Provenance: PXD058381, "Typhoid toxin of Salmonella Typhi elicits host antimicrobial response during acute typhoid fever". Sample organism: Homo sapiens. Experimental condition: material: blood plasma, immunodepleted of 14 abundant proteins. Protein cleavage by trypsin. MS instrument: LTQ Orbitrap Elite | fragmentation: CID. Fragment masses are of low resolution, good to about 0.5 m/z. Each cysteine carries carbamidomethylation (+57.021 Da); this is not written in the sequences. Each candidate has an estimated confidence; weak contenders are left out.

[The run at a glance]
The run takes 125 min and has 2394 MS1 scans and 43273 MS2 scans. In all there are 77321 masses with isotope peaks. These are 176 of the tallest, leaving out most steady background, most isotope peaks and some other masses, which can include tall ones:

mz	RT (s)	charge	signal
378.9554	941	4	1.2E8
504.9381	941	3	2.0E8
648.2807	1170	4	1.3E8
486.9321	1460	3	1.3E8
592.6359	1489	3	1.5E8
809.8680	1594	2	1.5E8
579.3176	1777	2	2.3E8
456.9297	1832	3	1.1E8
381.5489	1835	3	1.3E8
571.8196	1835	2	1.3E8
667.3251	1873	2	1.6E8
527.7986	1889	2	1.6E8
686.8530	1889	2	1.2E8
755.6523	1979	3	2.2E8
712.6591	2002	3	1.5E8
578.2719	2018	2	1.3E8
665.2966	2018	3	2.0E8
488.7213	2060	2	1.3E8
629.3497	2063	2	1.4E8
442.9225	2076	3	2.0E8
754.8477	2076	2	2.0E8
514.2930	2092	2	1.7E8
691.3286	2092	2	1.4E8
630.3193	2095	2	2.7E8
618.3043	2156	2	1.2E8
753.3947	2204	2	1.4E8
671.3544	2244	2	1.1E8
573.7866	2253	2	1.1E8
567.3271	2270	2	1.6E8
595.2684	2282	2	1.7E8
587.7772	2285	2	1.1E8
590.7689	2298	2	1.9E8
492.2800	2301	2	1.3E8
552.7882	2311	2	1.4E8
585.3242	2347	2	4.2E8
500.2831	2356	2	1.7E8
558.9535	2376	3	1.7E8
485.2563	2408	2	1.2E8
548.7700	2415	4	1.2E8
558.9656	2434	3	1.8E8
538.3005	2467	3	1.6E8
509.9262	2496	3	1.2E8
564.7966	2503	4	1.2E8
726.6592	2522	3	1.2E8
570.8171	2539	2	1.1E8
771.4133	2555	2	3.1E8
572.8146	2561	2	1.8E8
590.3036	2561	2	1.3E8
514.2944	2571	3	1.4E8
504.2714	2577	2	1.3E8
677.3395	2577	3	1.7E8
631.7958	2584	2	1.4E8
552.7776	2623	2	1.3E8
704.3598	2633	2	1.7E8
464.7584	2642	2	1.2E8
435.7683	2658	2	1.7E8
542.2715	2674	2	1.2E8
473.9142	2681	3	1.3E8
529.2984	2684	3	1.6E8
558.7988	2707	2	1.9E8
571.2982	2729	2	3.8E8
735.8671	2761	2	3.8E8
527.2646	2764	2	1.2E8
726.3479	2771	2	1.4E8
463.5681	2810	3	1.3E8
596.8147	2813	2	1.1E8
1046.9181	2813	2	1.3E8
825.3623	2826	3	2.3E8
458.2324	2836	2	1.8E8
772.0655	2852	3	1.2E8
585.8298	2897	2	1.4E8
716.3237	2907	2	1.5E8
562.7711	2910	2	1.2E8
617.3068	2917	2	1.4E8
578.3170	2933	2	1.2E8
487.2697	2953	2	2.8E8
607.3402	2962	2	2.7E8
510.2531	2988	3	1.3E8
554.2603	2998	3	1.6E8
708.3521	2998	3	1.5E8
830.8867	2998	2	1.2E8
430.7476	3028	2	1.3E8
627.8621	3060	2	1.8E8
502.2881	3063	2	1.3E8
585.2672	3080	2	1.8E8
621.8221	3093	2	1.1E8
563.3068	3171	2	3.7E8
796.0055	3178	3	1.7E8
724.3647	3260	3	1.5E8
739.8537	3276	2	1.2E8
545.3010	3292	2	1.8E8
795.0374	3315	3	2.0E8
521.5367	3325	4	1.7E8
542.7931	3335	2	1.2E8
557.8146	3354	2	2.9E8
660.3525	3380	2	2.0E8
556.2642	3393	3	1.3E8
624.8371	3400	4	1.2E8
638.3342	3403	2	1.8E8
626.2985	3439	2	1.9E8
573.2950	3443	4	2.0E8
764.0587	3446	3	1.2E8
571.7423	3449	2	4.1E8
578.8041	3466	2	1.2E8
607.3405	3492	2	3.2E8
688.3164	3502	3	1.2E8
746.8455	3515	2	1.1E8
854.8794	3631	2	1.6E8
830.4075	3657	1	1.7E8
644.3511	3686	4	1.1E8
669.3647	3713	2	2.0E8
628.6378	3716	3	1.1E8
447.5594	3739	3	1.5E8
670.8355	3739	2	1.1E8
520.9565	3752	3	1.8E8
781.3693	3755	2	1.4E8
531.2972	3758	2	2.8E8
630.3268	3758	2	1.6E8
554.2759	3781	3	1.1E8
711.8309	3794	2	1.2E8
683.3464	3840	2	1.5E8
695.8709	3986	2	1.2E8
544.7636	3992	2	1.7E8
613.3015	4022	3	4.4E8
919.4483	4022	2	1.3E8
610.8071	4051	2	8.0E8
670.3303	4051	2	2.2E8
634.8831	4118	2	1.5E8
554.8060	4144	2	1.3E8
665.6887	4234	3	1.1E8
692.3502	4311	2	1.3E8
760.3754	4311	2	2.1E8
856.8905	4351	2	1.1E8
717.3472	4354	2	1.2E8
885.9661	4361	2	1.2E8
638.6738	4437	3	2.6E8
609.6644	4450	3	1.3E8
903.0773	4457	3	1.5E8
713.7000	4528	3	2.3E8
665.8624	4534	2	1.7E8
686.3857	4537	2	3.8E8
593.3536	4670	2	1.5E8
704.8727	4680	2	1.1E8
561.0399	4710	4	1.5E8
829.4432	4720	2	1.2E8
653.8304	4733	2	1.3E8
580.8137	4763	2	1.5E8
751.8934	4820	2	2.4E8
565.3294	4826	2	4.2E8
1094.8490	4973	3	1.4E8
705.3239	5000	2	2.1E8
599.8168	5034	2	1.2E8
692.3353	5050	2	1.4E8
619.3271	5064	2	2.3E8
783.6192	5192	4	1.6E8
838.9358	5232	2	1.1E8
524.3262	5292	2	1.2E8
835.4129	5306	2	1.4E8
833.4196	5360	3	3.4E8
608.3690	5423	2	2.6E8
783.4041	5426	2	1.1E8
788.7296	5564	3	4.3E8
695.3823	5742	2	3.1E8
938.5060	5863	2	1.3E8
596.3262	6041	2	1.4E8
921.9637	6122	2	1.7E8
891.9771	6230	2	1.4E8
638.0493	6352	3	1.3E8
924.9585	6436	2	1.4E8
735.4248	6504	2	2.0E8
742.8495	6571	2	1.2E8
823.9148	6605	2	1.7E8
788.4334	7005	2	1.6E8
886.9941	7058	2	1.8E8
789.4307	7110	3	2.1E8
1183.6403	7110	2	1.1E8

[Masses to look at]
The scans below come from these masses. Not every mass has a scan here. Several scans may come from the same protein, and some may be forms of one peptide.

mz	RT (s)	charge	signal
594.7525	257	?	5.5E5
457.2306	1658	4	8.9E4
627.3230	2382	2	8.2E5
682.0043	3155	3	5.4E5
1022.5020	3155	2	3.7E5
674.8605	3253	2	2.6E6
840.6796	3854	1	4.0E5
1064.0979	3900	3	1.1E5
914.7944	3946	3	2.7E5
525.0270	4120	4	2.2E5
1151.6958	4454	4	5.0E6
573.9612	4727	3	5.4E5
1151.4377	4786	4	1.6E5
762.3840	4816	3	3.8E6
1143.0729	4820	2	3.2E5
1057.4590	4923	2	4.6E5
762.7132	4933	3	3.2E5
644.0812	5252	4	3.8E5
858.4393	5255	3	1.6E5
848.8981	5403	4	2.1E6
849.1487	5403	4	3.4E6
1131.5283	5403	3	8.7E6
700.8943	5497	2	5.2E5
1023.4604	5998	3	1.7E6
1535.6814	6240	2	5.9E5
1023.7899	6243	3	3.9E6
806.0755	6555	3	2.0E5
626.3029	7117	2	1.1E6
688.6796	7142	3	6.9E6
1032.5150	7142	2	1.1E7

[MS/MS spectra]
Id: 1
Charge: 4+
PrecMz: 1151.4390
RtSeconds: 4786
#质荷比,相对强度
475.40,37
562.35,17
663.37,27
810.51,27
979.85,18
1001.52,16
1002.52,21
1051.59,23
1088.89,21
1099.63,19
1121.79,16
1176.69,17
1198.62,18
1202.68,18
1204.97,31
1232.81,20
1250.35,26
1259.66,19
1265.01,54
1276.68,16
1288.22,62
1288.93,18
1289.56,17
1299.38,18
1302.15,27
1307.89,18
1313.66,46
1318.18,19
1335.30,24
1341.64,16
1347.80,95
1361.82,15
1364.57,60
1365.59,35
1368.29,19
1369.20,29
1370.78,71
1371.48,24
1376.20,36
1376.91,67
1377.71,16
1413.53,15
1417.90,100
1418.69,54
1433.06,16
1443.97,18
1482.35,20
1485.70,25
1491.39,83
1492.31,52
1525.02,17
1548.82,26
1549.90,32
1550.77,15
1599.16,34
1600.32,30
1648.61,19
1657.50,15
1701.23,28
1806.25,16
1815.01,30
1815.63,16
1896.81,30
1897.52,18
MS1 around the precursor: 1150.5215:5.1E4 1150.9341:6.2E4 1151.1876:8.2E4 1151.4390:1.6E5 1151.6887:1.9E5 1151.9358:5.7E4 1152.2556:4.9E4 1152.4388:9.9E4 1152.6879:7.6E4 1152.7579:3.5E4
Proposed peptides:
1. Q(deam)SGSECICMSPEEDCSHHSEDLCVFDTDSNDYFTSPACK [75%]
2. QSGSECICMSPEEDCSHHSEDLCVFDTDSN(deam)DYFTSPACK [5%]
These differ only in where the modification sits.
What each peak is, taking the likeliest candidate: [(475.40, "y4"), (562.35, "y5"), (663.37, "y6"), (810.51, "y7"), (1202.68, "y10"), (1289.56, "y11"), (1232.81, "b21 2+"), (1288.93, "b22 2+"), (1369.20, "b23 2+"), (1549.90, "b26 2+"), (1701.23, "b29 2+"), (1815.63, "b31 2+"), (1897.52, "b32 2+"), (1376.91, "b35 3+"), (1433.06, "b37 3+"), (1648.61, "b28-H2O 2+")]

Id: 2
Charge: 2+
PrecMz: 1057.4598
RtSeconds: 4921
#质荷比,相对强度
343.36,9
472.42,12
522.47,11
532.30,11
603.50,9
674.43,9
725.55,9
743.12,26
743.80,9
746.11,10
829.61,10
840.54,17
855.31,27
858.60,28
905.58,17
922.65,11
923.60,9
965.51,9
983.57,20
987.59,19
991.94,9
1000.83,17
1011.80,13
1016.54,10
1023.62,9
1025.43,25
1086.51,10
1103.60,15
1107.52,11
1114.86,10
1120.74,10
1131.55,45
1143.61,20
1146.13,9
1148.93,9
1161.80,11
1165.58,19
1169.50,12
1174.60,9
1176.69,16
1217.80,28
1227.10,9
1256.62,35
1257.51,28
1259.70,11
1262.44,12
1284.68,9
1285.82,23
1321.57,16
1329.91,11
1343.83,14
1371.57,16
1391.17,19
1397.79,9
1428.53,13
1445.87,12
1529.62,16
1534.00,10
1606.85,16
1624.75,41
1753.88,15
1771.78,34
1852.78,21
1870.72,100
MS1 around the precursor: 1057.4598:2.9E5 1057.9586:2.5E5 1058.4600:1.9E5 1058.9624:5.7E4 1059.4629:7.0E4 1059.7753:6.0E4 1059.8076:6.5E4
Proposed peptides:
1. (fo)-CSYTEDAQCIDGTIEVPK [90%]
What each peak is: [(343.36, "y3"), (472.42, "y4"), (858.60, "y8"), (1131.55, "y10"), (1259.70, "y11"), (1445.87, "y13"), (855.31, "b7"), (983.57, "b8"), (1143.61, "b9"), (1256.62, "b10"), (1371.57, "b11"), (1428.53, "b12"), (1529.62, "b13"), (1771.78, "b15"), (1870.72, "b16"), (725.55, "y7-H2O"), (840.54, "y8-H2O"), (965.51, "b8-H2O"), (1624.75, "b14-H2O"), (1753.88, "b15-H2O"), (1852.78, "b16-H2O"), (1257.51, "b10 13C")]

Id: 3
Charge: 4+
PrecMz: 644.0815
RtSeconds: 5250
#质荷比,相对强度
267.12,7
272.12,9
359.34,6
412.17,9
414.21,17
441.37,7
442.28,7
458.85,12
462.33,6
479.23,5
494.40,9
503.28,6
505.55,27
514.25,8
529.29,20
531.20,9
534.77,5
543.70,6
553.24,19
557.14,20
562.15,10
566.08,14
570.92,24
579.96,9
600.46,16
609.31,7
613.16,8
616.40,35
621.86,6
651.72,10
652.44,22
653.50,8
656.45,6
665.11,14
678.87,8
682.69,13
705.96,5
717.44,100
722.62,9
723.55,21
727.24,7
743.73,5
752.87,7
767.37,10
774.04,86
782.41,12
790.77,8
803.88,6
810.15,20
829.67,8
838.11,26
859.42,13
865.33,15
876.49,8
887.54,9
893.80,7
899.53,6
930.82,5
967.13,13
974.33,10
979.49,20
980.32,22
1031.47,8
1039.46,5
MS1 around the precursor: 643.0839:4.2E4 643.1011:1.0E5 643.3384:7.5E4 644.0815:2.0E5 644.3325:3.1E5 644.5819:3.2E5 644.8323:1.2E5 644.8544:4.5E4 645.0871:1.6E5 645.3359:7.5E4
Proposed peptides:
1. KYNPIPSVQLMGN(deam)GFHFLAGEPR [90%]
What each peak is: [(272.12, "y2"), (529.29, "y5"), (566.08, "y10 2+"), (651.72, "y12 2+"), (717.44, "y13 2+"), (774.04, "y14 2+"), (838.11, "y15 2+"), (887.54, "y16 2+"), (979.49, "y18 2+"), (723.55, "y20 3+"), (503.28, "b4"), (616.40, "b5"), (899.53, "b8"), (514.25, "b9 2+"), (570.92, "b10 2+"), (665.11, "b12 2+"), (722.62, "b13 2+"), (682.69, "b18 3+"), (782.41, "b7-H2O")]

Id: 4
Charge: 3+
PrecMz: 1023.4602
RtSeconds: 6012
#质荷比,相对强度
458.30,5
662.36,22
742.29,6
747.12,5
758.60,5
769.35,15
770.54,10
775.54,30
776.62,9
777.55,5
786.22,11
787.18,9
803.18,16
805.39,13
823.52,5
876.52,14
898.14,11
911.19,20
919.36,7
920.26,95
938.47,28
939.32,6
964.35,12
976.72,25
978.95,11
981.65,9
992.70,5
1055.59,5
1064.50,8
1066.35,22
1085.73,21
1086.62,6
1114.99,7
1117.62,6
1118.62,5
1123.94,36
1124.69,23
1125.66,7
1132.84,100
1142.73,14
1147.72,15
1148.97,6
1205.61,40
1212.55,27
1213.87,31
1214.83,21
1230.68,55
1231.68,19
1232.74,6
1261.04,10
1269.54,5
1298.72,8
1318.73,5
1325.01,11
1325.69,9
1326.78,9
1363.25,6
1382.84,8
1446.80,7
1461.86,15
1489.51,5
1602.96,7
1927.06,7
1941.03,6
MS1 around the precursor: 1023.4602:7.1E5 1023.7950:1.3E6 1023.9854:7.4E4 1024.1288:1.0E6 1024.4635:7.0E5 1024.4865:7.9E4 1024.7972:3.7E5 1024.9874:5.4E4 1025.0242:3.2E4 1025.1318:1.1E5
Proposed peptides:
1. YTTFEYPNTISFSCNTGFYLNGADSAK [90%]
What each peak is: [(662.36, "y7"), (775.54, "y8"), (938.47, "y9"), (1085.73, "y10"), (1142.73, "y11"), (803.18, "y15 2+"), (876.52, "y16 2+"), (920.26, "y17 2+"), (976.72, "y18 2+"), (1132.84, "y21 2+"), (1213.87, "y22 2+"), (805.39, "b6"), (1117.62, "b9"), (1230.68, "b10"), (1927.06, "b16"), (964.35, "b16 2+"), (992.70, "b17 2+"), (1066.35, "b18 2+"), (1147.72, "b19 2+"), (1261.04, "b21 2+"), (1325.01, "b23 2+"), (1382.84, "b24 2+"), (1461.86, "b26 2+"), (758.60, "y8-NH3"), (911.19, "y17-H2O 2+"), (1446.80, "b12-H2O"), (939.32, "y9 13C"), (1086.62, "y10 13C"), (1118.62, "b9 13C"), (1231.68, "b10 13C")]

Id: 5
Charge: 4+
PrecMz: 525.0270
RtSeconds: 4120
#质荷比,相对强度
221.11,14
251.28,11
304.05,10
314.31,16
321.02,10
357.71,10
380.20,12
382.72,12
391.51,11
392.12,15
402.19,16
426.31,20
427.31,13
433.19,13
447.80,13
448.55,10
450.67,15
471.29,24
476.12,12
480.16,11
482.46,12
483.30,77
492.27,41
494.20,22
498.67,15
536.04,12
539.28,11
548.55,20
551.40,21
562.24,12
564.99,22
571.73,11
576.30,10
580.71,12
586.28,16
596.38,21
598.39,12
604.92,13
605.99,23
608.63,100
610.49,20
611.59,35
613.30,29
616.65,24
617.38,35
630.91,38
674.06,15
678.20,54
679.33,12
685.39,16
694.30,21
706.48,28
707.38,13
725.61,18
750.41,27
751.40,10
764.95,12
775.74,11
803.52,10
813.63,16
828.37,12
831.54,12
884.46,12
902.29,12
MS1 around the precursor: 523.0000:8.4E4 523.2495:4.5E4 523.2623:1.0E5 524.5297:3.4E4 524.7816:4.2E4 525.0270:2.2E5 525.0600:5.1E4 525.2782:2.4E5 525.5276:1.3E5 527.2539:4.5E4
Proposed peptides:
1. TFKDLHFLEELQLGHNR [80%]
What each peak is: [(426.31, "y3"), (483.30, "y4"), (596.38, "y5"), (548.55, "y9 2+"), (604.92, "y10 2+"), (678.20, "y11 2+"), (803.52, "y13 2+"), (617.38, "y15 3+"), (492.27, "b4"), (630.91, "b10 2+"), (221.11, "a2")]

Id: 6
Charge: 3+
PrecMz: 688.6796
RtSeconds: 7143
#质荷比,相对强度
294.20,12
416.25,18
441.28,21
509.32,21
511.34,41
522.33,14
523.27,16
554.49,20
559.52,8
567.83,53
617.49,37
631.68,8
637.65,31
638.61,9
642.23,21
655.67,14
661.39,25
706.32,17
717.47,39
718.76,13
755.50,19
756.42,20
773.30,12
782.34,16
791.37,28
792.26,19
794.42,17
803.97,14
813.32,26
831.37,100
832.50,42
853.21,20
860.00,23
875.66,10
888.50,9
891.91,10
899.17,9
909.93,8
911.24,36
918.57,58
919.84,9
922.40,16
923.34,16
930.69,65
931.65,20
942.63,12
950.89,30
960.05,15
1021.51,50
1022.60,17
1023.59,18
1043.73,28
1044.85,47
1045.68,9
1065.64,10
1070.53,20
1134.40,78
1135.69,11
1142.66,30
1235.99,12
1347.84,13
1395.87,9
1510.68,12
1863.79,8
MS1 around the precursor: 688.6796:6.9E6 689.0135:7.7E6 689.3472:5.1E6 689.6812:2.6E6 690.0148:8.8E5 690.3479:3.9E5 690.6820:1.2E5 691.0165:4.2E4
Proposed peptides:
1. DLDSQTMMVLVNYIFFK [99%]
What each peak is: [(294.20, "y2"), (441.28, "y3"), (554.49, "y4"), (717.47, "y5"), (831.37, "y6"), (416.25, "y6 2+"), (930.69, "y7"), (1043.73, "y8"), (522.33, "y8 2+"), (1142.66, "y9"), (637.65, "y10 2+"), (918.57, "y15 2+"), (791.37, "b7"), (922.40, "b8"), (1021.51, "b9"), (511.34, "b9 2+"), (567.83, "b10 2+"), (617.49, "b11 2+"), (1510.68, "b13"), (642.23, "b6-H2O"), (773.30, "b7-H2O"), (832.50, "y6 13C"), (931.65, "y7 13C"), (1022.60, "b9 13C")]

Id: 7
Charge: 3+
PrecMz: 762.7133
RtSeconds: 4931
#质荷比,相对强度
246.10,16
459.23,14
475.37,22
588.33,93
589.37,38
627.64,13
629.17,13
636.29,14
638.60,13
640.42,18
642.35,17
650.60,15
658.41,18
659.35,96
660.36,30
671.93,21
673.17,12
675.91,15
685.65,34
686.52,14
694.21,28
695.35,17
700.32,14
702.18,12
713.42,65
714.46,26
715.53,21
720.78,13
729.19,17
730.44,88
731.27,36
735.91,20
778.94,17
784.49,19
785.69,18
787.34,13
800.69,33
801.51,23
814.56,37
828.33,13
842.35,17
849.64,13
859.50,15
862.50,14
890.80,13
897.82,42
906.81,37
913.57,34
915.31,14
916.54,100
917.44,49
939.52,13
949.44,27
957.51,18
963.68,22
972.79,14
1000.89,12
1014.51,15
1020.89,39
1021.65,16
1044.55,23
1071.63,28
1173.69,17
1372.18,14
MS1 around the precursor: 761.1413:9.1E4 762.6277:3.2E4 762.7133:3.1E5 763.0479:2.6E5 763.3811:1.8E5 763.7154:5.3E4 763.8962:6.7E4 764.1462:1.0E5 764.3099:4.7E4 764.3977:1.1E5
Proposed peptides:
1. TKLEAAVAEAEQ(deam)QGEAALNDAR [85%]
2. TKLEAAVAEAEQQ(deam)GEAALNDAR [10%]
These differ only in where the modification sits.
What each peak is, taking the likeliest candidate: [(246.10, "y2"), (475.37, "y4"), (588.33, "y5"), (659.35, "y6"), (730.44, "y7"), (859.50, "y8"), (916.54, "y9"), (1044.55, "y10"), (1173.69, "y11"), (787.34, "y15 2+"), (972.79, "y19 2+"), (729.19, "y21 3+"), (713.42, "b7"), (784.49, "b8"), (913.57, "b9"), (685.65, "b13 2+"), (814.56, "b16 2+"), (906.81, "b18 2+"), (1020.89, "b20 2+"), (642.35, "y6-NH3"), (963.68, "b19 2+ or y19-H2O 2+"), (589.37, "y5 13C"), (660.36, "y6 13C"), (731.27, "y7 13C"), (917.44, "y9 13C")]

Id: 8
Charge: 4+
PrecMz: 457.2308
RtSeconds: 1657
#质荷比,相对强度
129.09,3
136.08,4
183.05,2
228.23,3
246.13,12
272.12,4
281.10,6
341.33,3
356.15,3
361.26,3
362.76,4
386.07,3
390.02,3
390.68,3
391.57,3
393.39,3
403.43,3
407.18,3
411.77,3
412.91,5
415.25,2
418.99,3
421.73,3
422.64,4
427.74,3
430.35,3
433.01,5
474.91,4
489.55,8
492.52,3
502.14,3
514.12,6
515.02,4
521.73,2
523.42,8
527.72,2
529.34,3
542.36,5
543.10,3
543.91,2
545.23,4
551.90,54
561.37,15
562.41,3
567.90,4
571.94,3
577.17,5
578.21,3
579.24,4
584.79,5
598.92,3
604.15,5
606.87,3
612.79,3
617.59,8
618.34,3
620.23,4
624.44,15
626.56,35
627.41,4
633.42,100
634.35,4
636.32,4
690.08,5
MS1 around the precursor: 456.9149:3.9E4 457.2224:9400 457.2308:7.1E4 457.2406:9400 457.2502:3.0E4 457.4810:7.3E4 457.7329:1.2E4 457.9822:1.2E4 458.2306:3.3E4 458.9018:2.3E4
Proposed peptides:
1. KCTKPDLSN(deam)GYISDVK [80%]
What each peak is: [(246.13, "y2"), (361.26, "y3"), (561.37, "y5"), (551.90, "b10 2+"), (633.42, "b11 2+"), (489.55, "b13 3+"), (624.44, "b11-H2O 2+"), (136.08, "immonium Y"), (562.41, "y5 13C")]

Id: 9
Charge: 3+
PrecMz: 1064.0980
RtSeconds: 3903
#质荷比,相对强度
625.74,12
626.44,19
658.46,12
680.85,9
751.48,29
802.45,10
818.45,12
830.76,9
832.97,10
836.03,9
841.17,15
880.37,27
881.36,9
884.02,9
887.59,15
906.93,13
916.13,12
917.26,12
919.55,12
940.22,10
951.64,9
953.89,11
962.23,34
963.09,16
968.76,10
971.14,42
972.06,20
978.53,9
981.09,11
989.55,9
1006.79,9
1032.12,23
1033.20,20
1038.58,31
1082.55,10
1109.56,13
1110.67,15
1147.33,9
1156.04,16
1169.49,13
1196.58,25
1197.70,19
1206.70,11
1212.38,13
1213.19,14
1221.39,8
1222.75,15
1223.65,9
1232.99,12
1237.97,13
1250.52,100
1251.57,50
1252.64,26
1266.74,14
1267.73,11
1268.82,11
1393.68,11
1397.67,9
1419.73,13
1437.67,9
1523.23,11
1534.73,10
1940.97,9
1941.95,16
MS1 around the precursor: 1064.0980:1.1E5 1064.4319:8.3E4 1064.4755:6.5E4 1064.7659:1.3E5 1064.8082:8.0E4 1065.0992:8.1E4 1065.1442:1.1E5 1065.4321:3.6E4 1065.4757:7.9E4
Proposed peptides:
1. RQEEDCTFSIMENN(deam)GQPCINDDEEMK [70%]
2. RQEEDCTFSIMEN(deam)NGQPCINDDEEMK [15%]
These differ only in where the modification sits.
What each peak is, taking the likeliest candidate: [(880.37, "y7"), (1250.52, "y10"), (625.74, "y10 2+"), (832.97, "y14 2+"), (658.46, "b5"), (818.45, "b6"), (919.55, "b7"), (1397.67, "b11"), (906.93, "b15 2+"), (1940.97, "b16"), (971.14, "b16 2+"), (1156.04, "b19 2+"), (1213.19, "b20 2+"), (1038.58, "a8"), (1266.74, "b10 or y21 2+"), (881.36, "y7 13C"), (1251.57, "y10 13C")]

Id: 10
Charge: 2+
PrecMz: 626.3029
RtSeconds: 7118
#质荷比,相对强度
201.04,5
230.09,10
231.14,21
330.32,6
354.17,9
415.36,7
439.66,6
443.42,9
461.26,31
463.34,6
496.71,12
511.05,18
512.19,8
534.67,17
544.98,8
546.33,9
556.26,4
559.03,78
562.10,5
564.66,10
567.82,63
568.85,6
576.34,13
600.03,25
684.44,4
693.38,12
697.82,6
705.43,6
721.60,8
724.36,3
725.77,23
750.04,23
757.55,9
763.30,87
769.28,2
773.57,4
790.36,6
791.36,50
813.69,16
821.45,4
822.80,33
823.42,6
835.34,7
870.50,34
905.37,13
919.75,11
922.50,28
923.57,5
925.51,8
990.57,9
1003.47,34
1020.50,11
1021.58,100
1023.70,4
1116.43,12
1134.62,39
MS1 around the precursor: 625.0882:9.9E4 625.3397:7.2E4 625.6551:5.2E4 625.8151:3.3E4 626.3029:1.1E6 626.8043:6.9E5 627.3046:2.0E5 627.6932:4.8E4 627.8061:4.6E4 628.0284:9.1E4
Against scan 6, the neutral mass is about 812.43 Da lighter. The peaks in common include that scan's b7, b8 and b9. Shifted by that mass: scan 6's y8 to 231.14 (y2 here), y9 to 330.32 (y3 here).
Proposed peptides:
1. DLDSQTMMVLV [99%]
What each peak is: [(231.14, "y2"), (330.32, "y3"), (461.26, "y4"), (693.38, "y6"), (821.45, "y7"), (1023.70, "y9"), (559.03, "b5"), (791.36, "b7"), (922.50, "b8"), (1021.58, "b9"), (1134.62, "b10"), (443.42, "y4-H2O"), (905.37, "b8-NH3"), (1003.47, "b9-H2O"), (1116.43, "b10-H2O"), (201.04, "a2"), (923.57, "b8 13C")]

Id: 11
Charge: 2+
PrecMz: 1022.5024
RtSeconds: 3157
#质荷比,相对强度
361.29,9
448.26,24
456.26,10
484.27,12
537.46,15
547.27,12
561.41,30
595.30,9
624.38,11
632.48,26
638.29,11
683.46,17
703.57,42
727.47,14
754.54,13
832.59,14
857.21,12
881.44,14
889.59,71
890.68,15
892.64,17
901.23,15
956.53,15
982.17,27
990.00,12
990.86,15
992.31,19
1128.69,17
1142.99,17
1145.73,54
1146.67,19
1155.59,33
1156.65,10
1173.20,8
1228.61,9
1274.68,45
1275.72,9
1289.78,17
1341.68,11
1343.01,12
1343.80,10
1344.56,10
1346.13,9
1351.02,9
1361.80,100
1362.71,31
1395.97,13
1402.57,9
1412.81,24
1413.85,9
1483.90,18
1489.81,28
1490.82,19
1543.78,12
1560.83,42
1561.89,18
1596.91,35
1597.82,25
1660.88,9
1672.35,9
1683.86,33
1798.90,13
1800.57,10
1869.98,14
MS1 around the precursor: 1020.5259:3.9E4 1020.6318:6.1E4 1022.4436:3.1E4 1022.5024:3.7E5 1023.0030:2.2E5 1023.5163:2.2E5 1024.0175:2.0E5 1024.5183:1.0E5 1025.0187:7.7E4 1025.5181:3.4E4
Proposed peptides:
1. LEAAVAQSEQQGEAALSDAR [99%]
What each peak is: [(361.29, "y3"), (448.26, "y4"), (561.41, "y5"), (632.48, "y6"), (703.57, "y7"), (832.59, "y8"), (889.59, "y9"), (1145.73, "y11"), (1274.68, "y12"), (1361.80, "y13"), (1489.81, "y14"), (1560.83, "y15"), (484.27, "b5"), (683.46, "b7"), (1155.59, "b11"), (1341.68, "b13"), (1412.81, "b14"), (1483.90, "b15"), (1596.91, "b16"), (1683.86, "b17"), (1798.90, "b18"), (1869.98, "b19"), (1128.69, "y11-NH3"), (1543.78, "y15-NH3"), (857.21, "y17-H2O 2+"), (537.46, "b6-H2O"), (890.68, "y9 13C"), (1146.67, "y11 13C"), (1156.65, "b11 13C"), (1275.72, "y12 13C"), (1362.71, "y13 13C"), (1413.85, "b14 13C"), (1490.82, "y14 13C"), (1561.89, "y15 13C"), (1597.82, "b16 13C")]

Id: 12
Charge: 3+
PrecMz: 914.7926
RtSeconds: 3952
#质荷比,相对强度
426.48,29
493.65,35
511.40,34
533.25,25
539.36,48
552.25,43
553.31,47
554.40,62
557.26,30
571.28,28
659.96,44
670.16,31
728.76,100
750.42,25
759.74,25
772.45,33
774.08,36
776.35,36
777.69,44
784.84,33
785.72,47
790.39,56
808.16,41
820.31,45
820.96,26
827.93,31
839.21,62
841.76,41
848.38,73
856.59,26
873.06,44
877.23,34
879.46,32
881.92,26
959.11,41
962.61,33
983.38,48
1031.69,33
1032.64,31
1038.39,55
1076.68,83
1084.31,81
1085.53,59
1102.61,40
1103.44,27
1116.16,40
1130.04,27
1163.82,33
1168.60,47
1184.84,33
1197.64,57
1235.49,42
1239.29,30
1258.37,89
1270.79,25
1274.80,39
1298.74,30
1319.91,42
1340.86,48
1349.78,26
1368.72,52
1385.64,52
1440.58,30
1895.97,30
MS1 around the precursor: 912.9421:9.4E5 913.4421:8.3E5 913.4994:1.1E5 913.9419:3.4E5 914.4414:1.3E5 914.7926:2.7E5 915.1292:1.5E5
Proposed peptides:
1. IIFHENYNAGTYQN(deam)DIALIEM(ox)KK [50%]
2. IIFHENYNAGTYQNDIALIEM(ox)KK isolated at M+1 [20%]
What each peak is, taking the likeliest candidate: [(777.69, "y6"), (848.38, "y7"), (1076.68, "y9"), (1319.91, "y11"), (820.96, "y14 2+"), (856.59, "y15 2+"), (877.23, "y22 3+"), (511.40, "b4"), (1031.69, "b8"), (1102.61, "b9"), (776.35, "b13 2+"), (983.38, "b17 2+"), (1298.74, "b22 2+"), (533.25, "y4-H2O"), (759.74, "y6-H2O"), (1103.44, "b9 13C")]

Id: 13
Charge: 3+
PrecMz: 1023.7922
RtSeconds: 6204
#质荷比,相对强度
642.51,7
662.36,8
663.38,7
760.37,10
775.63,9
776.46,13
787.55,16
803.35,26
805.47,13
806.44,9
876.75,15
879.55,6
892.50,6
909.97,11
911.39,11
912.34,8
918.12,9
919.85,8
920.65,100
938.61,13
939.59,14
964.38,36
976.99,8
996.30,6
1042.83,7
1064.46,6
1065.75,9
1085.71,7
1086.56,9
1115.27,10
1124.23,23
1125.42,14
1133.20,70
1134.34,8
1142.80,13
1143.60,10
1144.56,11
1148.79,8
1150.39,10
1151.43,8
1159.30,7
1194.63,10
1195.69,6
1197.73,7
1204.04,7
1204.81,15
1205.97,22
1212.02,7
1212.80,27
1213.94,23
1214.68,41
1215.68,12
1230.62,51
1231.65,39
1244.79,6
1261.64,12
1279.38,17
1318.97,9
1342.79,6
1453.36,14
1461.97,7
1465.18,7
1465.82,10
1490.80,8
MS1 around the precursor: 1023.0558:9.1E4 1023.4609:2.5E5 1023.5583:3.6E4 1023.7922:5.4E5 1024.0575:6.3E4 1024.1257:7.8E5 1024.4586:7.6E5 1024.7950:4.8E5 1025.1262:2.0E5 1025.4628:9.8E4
Against scan 4, this peptide measures about 1.00 Da heavier. Shared peaks include that scan's b6, b10, b16 2+, y15 2+, y17 2+, y18 2+ and y21 2+.
Proposed peptides:
1. YTTFEYPNTISFSCNTGFYLN(deam)GADSAK [90%]
What each peak is: [(776.46, "y8"), (939.59, "y9"), (1086.56, "y10"), (1244.79, "y12"), (803.35, "y15 2+"), (920.65, "y17 2+"), (976.99, "y18 2+"), (1133.20, "y21 2+"), (1214.68, "y22 2+"), (1279.38, "y23 2+"), (642.51, "b5"), (805.47, "b6"), (1230.62, "b10"), (964.38, "b16 2+"), (1204.04, "b20 2+"), (1261.64, "b21 2+"), (1231.65, "b10 13C")]

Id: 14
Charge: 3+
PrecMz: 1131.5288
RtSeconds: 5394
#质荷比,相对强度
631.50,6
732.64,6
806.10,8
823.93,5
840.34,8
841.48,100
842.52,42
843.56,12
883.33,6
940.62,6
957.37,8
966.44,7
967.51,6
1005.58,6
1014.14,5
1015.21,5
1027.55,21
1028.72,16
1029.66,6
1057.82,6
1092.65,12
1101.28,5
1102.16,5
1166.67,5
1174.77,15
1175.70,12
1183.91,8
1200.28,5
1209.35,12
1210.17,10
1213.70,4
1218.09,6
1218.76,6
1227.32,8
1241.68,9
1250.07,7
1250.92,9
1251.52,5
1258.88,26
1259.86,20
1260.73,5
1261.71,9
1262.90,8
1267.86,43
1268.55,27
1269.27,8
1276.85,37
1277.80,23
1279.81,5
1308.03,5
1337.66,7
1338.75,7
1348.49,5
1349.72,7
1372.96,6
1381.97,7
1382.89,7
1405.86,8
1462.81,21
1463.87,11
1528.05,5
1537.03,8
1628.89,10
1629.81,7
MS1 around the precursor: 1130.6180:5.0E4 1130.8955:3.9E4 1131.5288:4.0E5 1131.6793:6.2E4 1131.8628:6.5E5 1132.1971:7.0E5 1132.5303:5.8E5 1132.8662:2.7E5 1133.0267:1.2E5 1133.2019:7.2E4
Proposed peptides:
1. DLTSLGHNENQQGSFSSQGGSSFSVPIFYSSK [90%]
What each peak is: [(841.48, "y7"), (940.62, "y8"), (1027.55, "y9"), (1174.77, "y10"), (1261.71, "y11"), (1405.86, "y13"), (1462.81, "y14"), (1092.65, "y21 2+"), (1213.70, "y23 2+"), (1337.66, "b12"), (1628.89, "b15"), (1227.32, "b24 2+"), (1276.85, "b25 2+"), (1381.97, "b27 2+"), (1537.03, "b29 2+"), (1267.86, "b25-H2O 2+"), (842.52, "y7 13C"), (1175.70, "y10 13C"), (1262.90, "y11 13C"), (1338.75, "b12 13C"), (1463.87, "y14 13C"), (1629.81, "b15 13C")]

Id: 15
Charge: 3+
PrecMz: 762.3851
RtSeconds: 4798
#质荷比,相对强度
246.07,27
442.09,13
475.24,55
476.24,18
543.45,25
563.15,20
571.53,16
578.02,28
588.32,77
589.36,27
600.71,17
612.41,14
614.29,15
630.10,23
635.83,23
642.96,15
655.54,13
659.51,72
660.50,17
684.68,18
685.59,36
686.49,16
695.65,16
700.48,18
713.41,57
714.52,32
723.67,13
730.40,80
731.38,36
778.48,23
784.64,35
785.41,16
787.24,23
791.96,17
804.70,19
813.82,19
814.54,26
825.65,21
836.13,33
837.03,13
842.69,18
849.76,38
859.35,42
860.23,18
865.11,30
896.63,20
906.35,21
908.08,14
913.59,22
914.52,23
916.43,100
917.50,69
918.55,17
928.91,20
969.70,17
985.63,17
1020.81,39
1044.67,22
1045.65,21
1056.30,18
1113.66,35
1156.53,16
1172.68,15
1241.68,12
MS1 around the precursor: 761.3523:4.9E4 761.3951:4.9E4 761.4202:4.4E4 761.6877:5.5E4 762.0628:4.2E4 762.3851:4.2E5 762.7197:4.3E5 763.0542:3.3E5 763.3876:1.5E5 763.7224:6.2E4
Relative to scan 7, this peptide measures about 0.98 Da lighter. The peaks in common include scan 7's y4, y5, y6, y7, y8, y9, y10 and y15 2+.
Proposed peptides:
1. TKLEAAVAEAEQQGEAALNDAR [99%]
What each peak is: [(246.07, "y2"), (475.24, "y4"), (588.32, "y5"), (659.51, "y6"), (730.40, "y7"), (859.35, "y8"), (916.43, "y9"), (1044.67, "y10"), (1172.68, "y11"), (787.24, "y15 2+"), (836.13, "y16 2+"), (543.45, "b5"), (614.29, "b6"), (713.41, "b7"), (784.64, "b8"), (913.59, "b9"), (1113.66, "b11"), (1241.68, "b12"), (685.59, "b13 2+"), (813.82, "b16 2+"), (849.76, "b17 2+"), (906.35, "b18 2+"), (1020.81, "b20 2+"), (1056.30, "b21 2+"), (612.41, "b12-H2O 2+"), (476.24, "y4 13C"), (589.36, "y5 13C"), (660.50, "y6 13C"), (714.52, "b7 13C"), (731.38, "y7 13C"), (860.23, "y8 13C"), (917.50, "y9 13C")]

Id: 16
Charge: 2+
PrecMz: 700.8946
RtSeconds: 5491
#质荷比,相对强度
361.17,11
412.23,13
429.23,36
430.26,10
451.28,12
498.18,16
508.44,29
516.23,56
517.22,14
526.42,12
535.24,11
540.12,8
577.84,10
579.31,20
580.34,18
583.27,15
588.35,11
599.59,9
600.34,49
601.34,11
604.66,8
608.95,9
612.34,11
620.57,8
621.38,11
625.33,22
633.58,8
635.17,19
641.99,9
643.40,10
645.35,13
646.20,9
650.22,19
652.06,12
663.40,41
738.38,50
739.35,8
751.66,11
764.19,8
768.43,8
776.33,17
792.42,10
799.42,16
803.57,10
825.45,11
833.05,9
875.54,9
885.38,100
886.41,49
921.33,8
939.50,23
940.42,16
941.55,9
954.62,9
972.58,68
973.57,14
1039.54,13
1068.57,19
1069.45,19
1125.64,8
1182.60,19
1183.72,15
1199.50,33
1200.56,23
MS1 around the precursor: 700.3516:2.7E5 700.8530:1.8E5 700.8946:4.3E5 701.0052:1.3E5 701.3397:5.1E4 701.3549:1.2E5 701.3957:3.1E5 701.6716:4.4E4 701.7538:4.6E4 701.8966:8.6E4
Proposed peptides:
1. APDKNVIFSPLSI [99%]
What each peak is: [(429.23, "y4"), (516.23, "y5"), (663.40, "y6"), (776.33, "y7"), (875.54, "y8"), (412.23, "b4"), (625.33, "b6"), (738.38, "b7"), (885.38, "b8"), (972.58, "b9"), (1182.60, "b11"), (645.35, "y6-H2O"), (498.18, "a5 or y5-H2O"), (430.26, "y4 13C"), (517.22, "y5 13C"), (739.35, "b7 13C"), (886.41, "b8 13C"), (973.57, "b9 13C"), (1183.72, "b11 13C")]

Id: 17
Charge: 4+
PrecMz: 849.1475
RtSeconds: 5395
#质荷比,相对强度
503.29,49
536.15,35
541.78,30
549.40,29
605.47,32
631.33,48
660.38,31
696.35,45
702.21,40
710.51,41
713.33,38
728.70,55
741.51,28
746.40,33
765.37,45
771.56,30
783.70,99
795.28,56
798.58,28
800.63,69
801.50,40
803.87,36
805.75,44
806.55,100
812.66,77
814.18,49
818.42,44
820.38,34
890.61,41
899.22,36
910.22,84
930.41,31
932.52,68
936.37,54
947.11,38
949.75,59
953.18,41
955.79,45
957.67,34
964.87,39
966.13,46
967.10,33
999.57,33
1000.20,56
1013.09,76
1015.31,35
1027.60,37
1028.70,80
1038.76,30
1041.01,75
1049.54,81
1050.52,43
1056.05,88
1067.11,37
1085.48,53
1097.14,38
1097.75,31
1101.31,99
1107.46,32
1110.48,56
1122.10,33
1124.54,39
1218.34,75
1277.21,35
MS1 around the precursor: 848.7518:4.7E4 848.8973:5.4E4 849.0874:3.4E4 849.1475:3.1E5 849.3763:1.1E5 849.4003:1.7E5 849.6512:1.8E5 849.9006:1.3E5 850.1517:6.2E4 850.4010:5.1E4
Proposed peptides:
1. DLTSLGHNENQQGSFSSQGGSSFSVPIFYSSK isolated at M+1 [30%]
2. DLTSLGHNEN(deam)QQGSFSSQGGSSFSVPIFYSSK [20%]
3. DLTSLGHN(deam)ENQQGSFSSQGGSSFSVPIFYSSK [15%]
What each peak is, taking the likeliest candidate: [(631.33, "y5"), (1027.60, "y9"), (1000.20, "y19 2+"), (1028.70, "y20 2+"), (605.47, "b11 2+"), (741.51, "b14 2+"), (966.13, "b18 2+")]

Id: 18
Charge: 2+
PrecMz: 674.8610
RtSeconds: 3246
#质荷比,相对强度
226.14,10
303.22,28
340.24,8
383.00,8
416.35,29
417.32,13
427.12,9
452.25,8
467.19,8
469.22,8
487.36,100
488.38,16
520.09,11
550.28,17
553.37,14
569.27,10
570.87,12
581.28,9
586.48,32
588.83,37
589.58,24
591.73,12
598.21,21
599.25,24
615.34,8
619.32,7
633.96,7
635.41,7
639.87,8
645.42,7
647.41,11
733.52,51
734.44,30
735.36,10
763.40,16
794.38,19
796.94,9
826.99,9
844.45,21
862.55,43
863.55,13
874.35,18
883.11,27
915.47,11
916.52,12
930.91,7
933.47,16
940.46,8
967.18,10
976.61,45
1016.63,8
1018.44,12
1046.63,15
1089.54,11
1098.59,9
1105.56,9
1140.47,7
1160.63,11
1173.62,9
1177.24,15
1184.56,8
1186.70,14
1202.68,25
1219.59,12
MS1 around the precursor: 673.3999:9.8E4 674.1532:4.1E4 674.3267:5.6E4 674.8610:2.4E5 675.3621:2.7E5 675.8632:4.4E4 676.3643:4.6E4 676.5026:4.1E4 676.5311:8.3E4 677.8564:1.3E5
Proposed peptides:
1. ATAENEFVALK(fo)K [85%]
What each peak is: [(303.22, "y2"), (416.35, "y3"), (487.36, "y4"), (586.48, "y5"), (733.52, "y6"), (862.55, "y7"), (976.61, "y8"), (1105.56, "y9"), (553.37, "y9 2+"), (588.83, "y10 2+"), (763.40, "b7"), (933.47, "b9"), (1046.63, "b10"), (1202.68, "b11"), (226.14, "b3-H2O"), (469.22, "b5-H2O"), (598.21, "b6-H2O"), (599.25, "b6-NH3"), (844.45, "b8-H2O"), (915.47, "b9-H2O"), (916.52, "b9-NH3"), (1184.56, "b11-H2O"), (488.38, "y4 13C"), (734.44, "y6 13C"), (863.55, "y7 13C")]

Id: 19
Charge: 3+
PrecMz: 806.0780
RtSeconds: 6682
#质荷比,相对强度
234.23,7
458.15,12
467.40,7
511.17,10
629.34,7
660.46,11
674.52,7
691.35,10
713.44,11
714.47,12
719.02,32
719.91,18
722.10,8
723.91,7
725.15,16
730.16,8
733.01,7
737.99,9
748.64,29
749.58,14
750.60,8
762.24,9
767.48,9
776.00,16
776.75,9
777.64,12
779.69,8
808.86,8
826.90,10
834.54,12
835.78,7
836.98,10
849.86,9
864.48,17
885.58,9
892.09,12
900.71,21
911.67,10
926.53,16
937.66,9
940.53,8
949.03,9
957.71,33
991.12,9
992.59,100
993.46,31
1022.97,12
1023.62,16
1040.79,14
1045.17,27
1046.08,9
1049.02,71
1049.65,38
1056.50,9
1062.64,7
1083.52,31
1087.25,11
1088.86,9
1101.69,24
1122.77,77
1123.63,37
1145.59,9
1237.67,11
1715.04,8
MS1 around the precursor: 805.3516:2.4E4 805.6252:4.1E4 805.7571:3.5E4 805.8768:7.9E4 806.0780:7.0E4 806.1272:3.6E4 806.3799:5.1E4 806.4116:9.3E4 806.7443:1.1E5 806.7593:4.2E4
Proposed peptides: unidentified

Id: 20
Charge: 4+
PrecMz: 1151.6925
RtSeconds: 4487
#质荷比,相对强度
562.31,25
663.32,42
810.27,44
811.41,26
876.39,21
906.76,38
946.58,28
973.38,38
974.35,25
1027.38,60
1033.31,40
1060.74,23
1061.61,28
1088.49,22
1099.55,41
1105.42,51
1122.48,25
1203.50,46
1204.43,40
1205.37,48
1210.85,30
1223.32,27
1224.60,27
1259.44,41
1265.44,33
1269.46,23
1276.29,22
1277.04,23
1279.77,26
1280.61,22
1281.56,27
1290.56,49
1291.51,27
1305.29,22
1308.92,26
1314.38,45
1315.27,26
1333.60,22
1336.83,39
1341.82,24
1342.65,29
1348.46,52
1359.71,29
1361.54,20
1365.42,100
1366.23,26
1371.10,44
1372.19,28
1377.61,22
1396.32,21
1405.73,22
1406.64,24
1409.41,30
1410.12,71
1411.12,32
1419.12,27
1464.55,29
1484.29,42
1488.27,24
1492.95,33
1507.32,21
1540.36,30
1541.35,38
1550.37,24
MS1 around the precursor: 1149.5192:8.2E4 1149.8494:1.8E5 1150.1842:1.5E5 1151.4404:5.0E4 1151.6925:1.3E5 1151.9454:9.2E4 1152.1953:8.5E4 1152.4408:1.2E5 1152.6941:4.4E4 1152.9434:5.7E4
Proposed peptides:
1. QSGSECICMSPEEDCSHHSEDLCVFDTDSN(deam)DYFTSPACK isolated at M+1 [90%]
What each peak is: [(562.31, "y5"), (663.32, "y6"), (810.27, "y7"), (973.38, "y8"), (1088.49, "y9"), (1203.50, "y10"), (1290.56, "y11"), (1305.29, "y22 2+"), (1033.31, "b26 3+"), (1105.42, "b28 3+"), (1210.85, "b31 3+"), (1265.44, "b32 3+"), (1314.38, "b33 3+"), (1488.27, "y25-H2O 2+"), (1359.71, "b23-H2O 2+"), (811.41, "y7 13C"), (974.35, "y8 13C"), (1204.43, "y10 13C"), (1291.51, "y11 13C")]

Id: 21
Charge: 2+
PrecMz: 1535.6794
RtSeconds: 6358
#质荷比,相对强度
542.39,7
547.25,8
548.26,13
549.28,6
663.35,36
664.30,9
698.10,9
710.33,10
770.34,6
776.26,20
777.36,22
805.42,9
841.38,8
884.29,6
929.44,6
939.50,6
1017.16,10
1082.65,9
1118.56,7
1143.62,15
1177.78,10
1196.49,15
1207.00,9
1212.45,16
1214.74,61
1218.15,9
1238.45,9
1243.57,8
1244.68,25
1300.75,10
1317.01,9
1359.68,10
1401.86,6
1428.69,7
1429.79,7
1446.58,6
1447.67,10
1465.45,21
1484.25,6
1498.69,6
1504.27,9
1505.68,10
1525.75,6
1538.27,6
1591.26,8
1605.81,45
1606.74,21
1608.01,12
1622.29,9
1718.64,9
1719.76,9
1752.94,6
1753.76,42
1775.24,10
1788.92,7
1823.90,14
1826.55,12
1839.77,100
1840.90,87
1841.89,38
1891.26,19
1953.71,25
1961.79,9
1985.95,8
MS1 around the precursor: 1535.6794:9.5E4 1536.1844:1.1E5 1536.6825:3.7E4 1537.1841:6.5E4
Relative to scan 13, the neutral mass is about 0.99 Da heavier. Recurring here: that scan's b6, y8, y9, y12 and y22 2+.
Proposed peptides:
1. YTTFEYPNTISFSCN(deam)TGFYLN(deam)GADSAK [85%]
2. YTTFEYPNTISFSCNTGFYLN(deam)GADSAK isolated at M+1 [5%]
What each peak is, taking the likeliest candidate: [(548.26, "y6"), (663.35, "y7"), (776.26, "y8"), (939.50, "y9"), (1143.62, "y11"), (1244.68, "y12"), (1359.68, "y13"), (1753.76, "y16"), (1953.71, "y18"), (1214.74, "y22 2+"), (805.42, "b6"), (1826.55, "b15"), (884.29, "b7-H2O"), (1212.45, "b10-H2O"), (1300.75, "b11-NH3"), (1446.58, "b12-H2O"), (1447.67, "b12-NH3"), (777.36, "a6"), (549.28, "y6 13C"), (664.30, "y7 13C")]

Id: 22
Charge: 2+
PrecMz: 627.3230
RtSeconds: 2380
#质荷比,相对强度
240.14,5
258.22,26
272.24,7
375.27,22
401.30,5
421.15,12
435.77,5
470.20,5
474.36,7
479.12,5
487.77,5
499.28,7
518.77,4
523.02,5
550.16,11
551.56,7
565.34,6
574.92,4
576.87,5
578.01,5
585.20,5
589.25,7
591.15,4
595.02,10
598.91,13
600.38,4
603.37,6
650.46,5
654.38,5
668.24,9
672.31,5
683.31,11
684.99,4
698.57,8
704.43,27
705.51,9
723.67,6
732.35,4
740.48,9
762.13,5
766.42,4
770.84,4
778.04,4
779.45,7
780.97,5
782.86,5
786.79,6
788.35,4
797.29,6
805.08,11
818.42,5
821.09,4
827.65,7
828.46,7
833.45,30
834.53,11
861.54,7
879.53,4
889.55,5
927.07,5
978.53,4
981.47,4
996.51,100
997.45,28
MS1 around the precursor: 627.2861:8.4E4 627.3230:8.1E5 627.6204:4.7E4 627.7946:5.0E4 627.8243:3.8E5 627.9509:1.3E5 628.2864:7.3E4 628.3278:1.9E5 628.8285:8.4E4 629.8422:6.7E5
Proposed peptides:
1. TK(fo)YETEVSLR [70%]
2. (fo)-TKYETEVSLR [20%]
These differ only in where the modification sits.
What each peak is, taking the likeliest candidate: [(375.27, "y3"), (474.36, "y4"), (603.37, "y5"), (704.43, "y6"), (833.45, "y7"), (996.51, "y8"), (258.22, "b2"), (421.15, "b3"), (550.16, "b4"), (879.53, "b7"), (978.53, "y8-H2O"), (240.14, "b2-H2O"), (705.51, "y6 13C"), (834.53, "y7 13C"), (997.45, "y8 13C")]

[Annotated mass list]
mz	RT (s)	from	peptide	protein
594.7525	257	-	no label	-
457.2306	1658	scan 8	KCTKPDLSN(deam)GYISDVK (uncertain)	F13B, if the peptide is right
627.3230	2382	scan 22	TK(fo)YETEVSLR (site uncertain)	-
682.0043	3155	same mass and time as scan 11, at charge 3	LEAAVAQSEQQGEAALSDAR	KRT83 (or a close relative), a contaminant
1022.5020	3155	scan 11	LEAAVAQSEQQGEAALSDAR	KRT83 (or a close relative), a contaminant
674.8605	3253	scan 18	ATAENEFVALK(fo)K	KRT83 (or a close relative), a contaminant
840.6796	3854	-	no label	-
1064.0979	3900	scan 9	RQEEDCTFSIMENN(deam)GQPCINDDEEMK (site uncertain)	C6
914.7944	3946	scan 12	IIFHENYNAGTYQN(deam)DIALIEM(ox)KK (only a guess)	CFI, if the peptide is right
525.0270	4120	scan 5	TFKDLHFLEELQLGHNR (uncertain)	IGFALS, if the peptide is right
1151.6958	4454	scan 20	QSGSECICMSPEEDCSHHSEDLCVFDTDSN(deam)DYFTSPACK isolated at M+1	C6
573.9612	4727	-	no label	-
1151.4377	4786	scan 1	Q(deam)SGSECICMSPEEDCSHHSEDLCVFDTDSNDYFTSPACK (uncertain)	C6, if the peptide is right
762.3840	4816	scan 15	TKLEAAVAEAEQQGEAALNDAR	-
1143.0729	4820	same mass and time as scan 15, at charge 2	TKLEAAVAEAEQQGEAALNDAR	-
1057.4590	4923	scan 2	(fo)-CSYTEDAQCIDGTIEVPK	APOH
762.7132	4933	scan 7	TKLEAAVAEAEQ(deam)QGEAALNDAR (site uncertain)	-
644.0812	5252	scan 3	KYNPIPSVQLMGN(deam)GFHFLAGEPR	C6
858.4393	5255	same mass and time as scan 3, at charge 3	KYNPIPSVQLMGN(deam)GFHFLAGEPR	C6
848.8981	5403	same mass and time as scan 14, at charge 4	DLTSLGHNENQQGSFSSQGGSSFSVPIFYSSK	C6
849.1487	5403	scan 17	DLTSLGHNENQQGSFSSQGGSSFSVPIFYSSK isolated at M+1 (only a guess)	C6, if the peptide is right
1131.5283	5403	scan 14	DLTSLGHNENQQGSFSSQGGSSFSVPIFYSSK	C6
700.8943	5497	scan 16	APDKNVIFSPLSI	SERPINA3
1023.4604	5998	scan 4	YTTFEYPNTISFSCNTGFYLNGADSAK	APOH
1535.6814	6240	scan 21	YTTFEYPNTISFSCN(deam)TGFYLN(deam)GADSAK (modification uncertain)	APOH
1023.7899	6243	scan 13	YTTFEYPNTISFSCNTGFYLN(deam)GADSAK	APOH
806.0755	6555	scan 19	no label	-
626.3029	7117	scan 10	DLDSQTMMVLV	SERPINA3
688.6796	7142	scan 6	DLDSQTMMVLVNYIFFK	SERPINA3
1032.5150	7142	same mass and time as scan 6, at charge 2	DLDSQTMMVLVNYIFFK	SERPINA3

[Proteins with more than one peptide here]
- Scans 2, 4, 13 and 21: 2 peptides of Beta-2-glycoprotein 1 (APOH, P02749). These scans cover residues 97-123 and 307-324 of its 345 residues.
- Scans 3, 9, 14 and 20: 4 peptides of Complement component C6 (C6, P13671). These scans cover residues 183-205, 257-288, 606-631 and 779-817 of its 934 residues. Scans 1 and 17 may belong here too.
- Scans 6, 10 and 16: 3 peptides of Alpha-1-antichymotrypsin (SERPINA3, P01011). These scans cover residues 68-80 and 198-214 of its 423 residues.
- Scans 11 and 18: 2 peptides of Keratin, type II cuticular Hb3 (KRT83, P78385), a common contaminant. These scans cover residues 207-218 and 351-370 of its 493 residues. Each could also come from a close relative.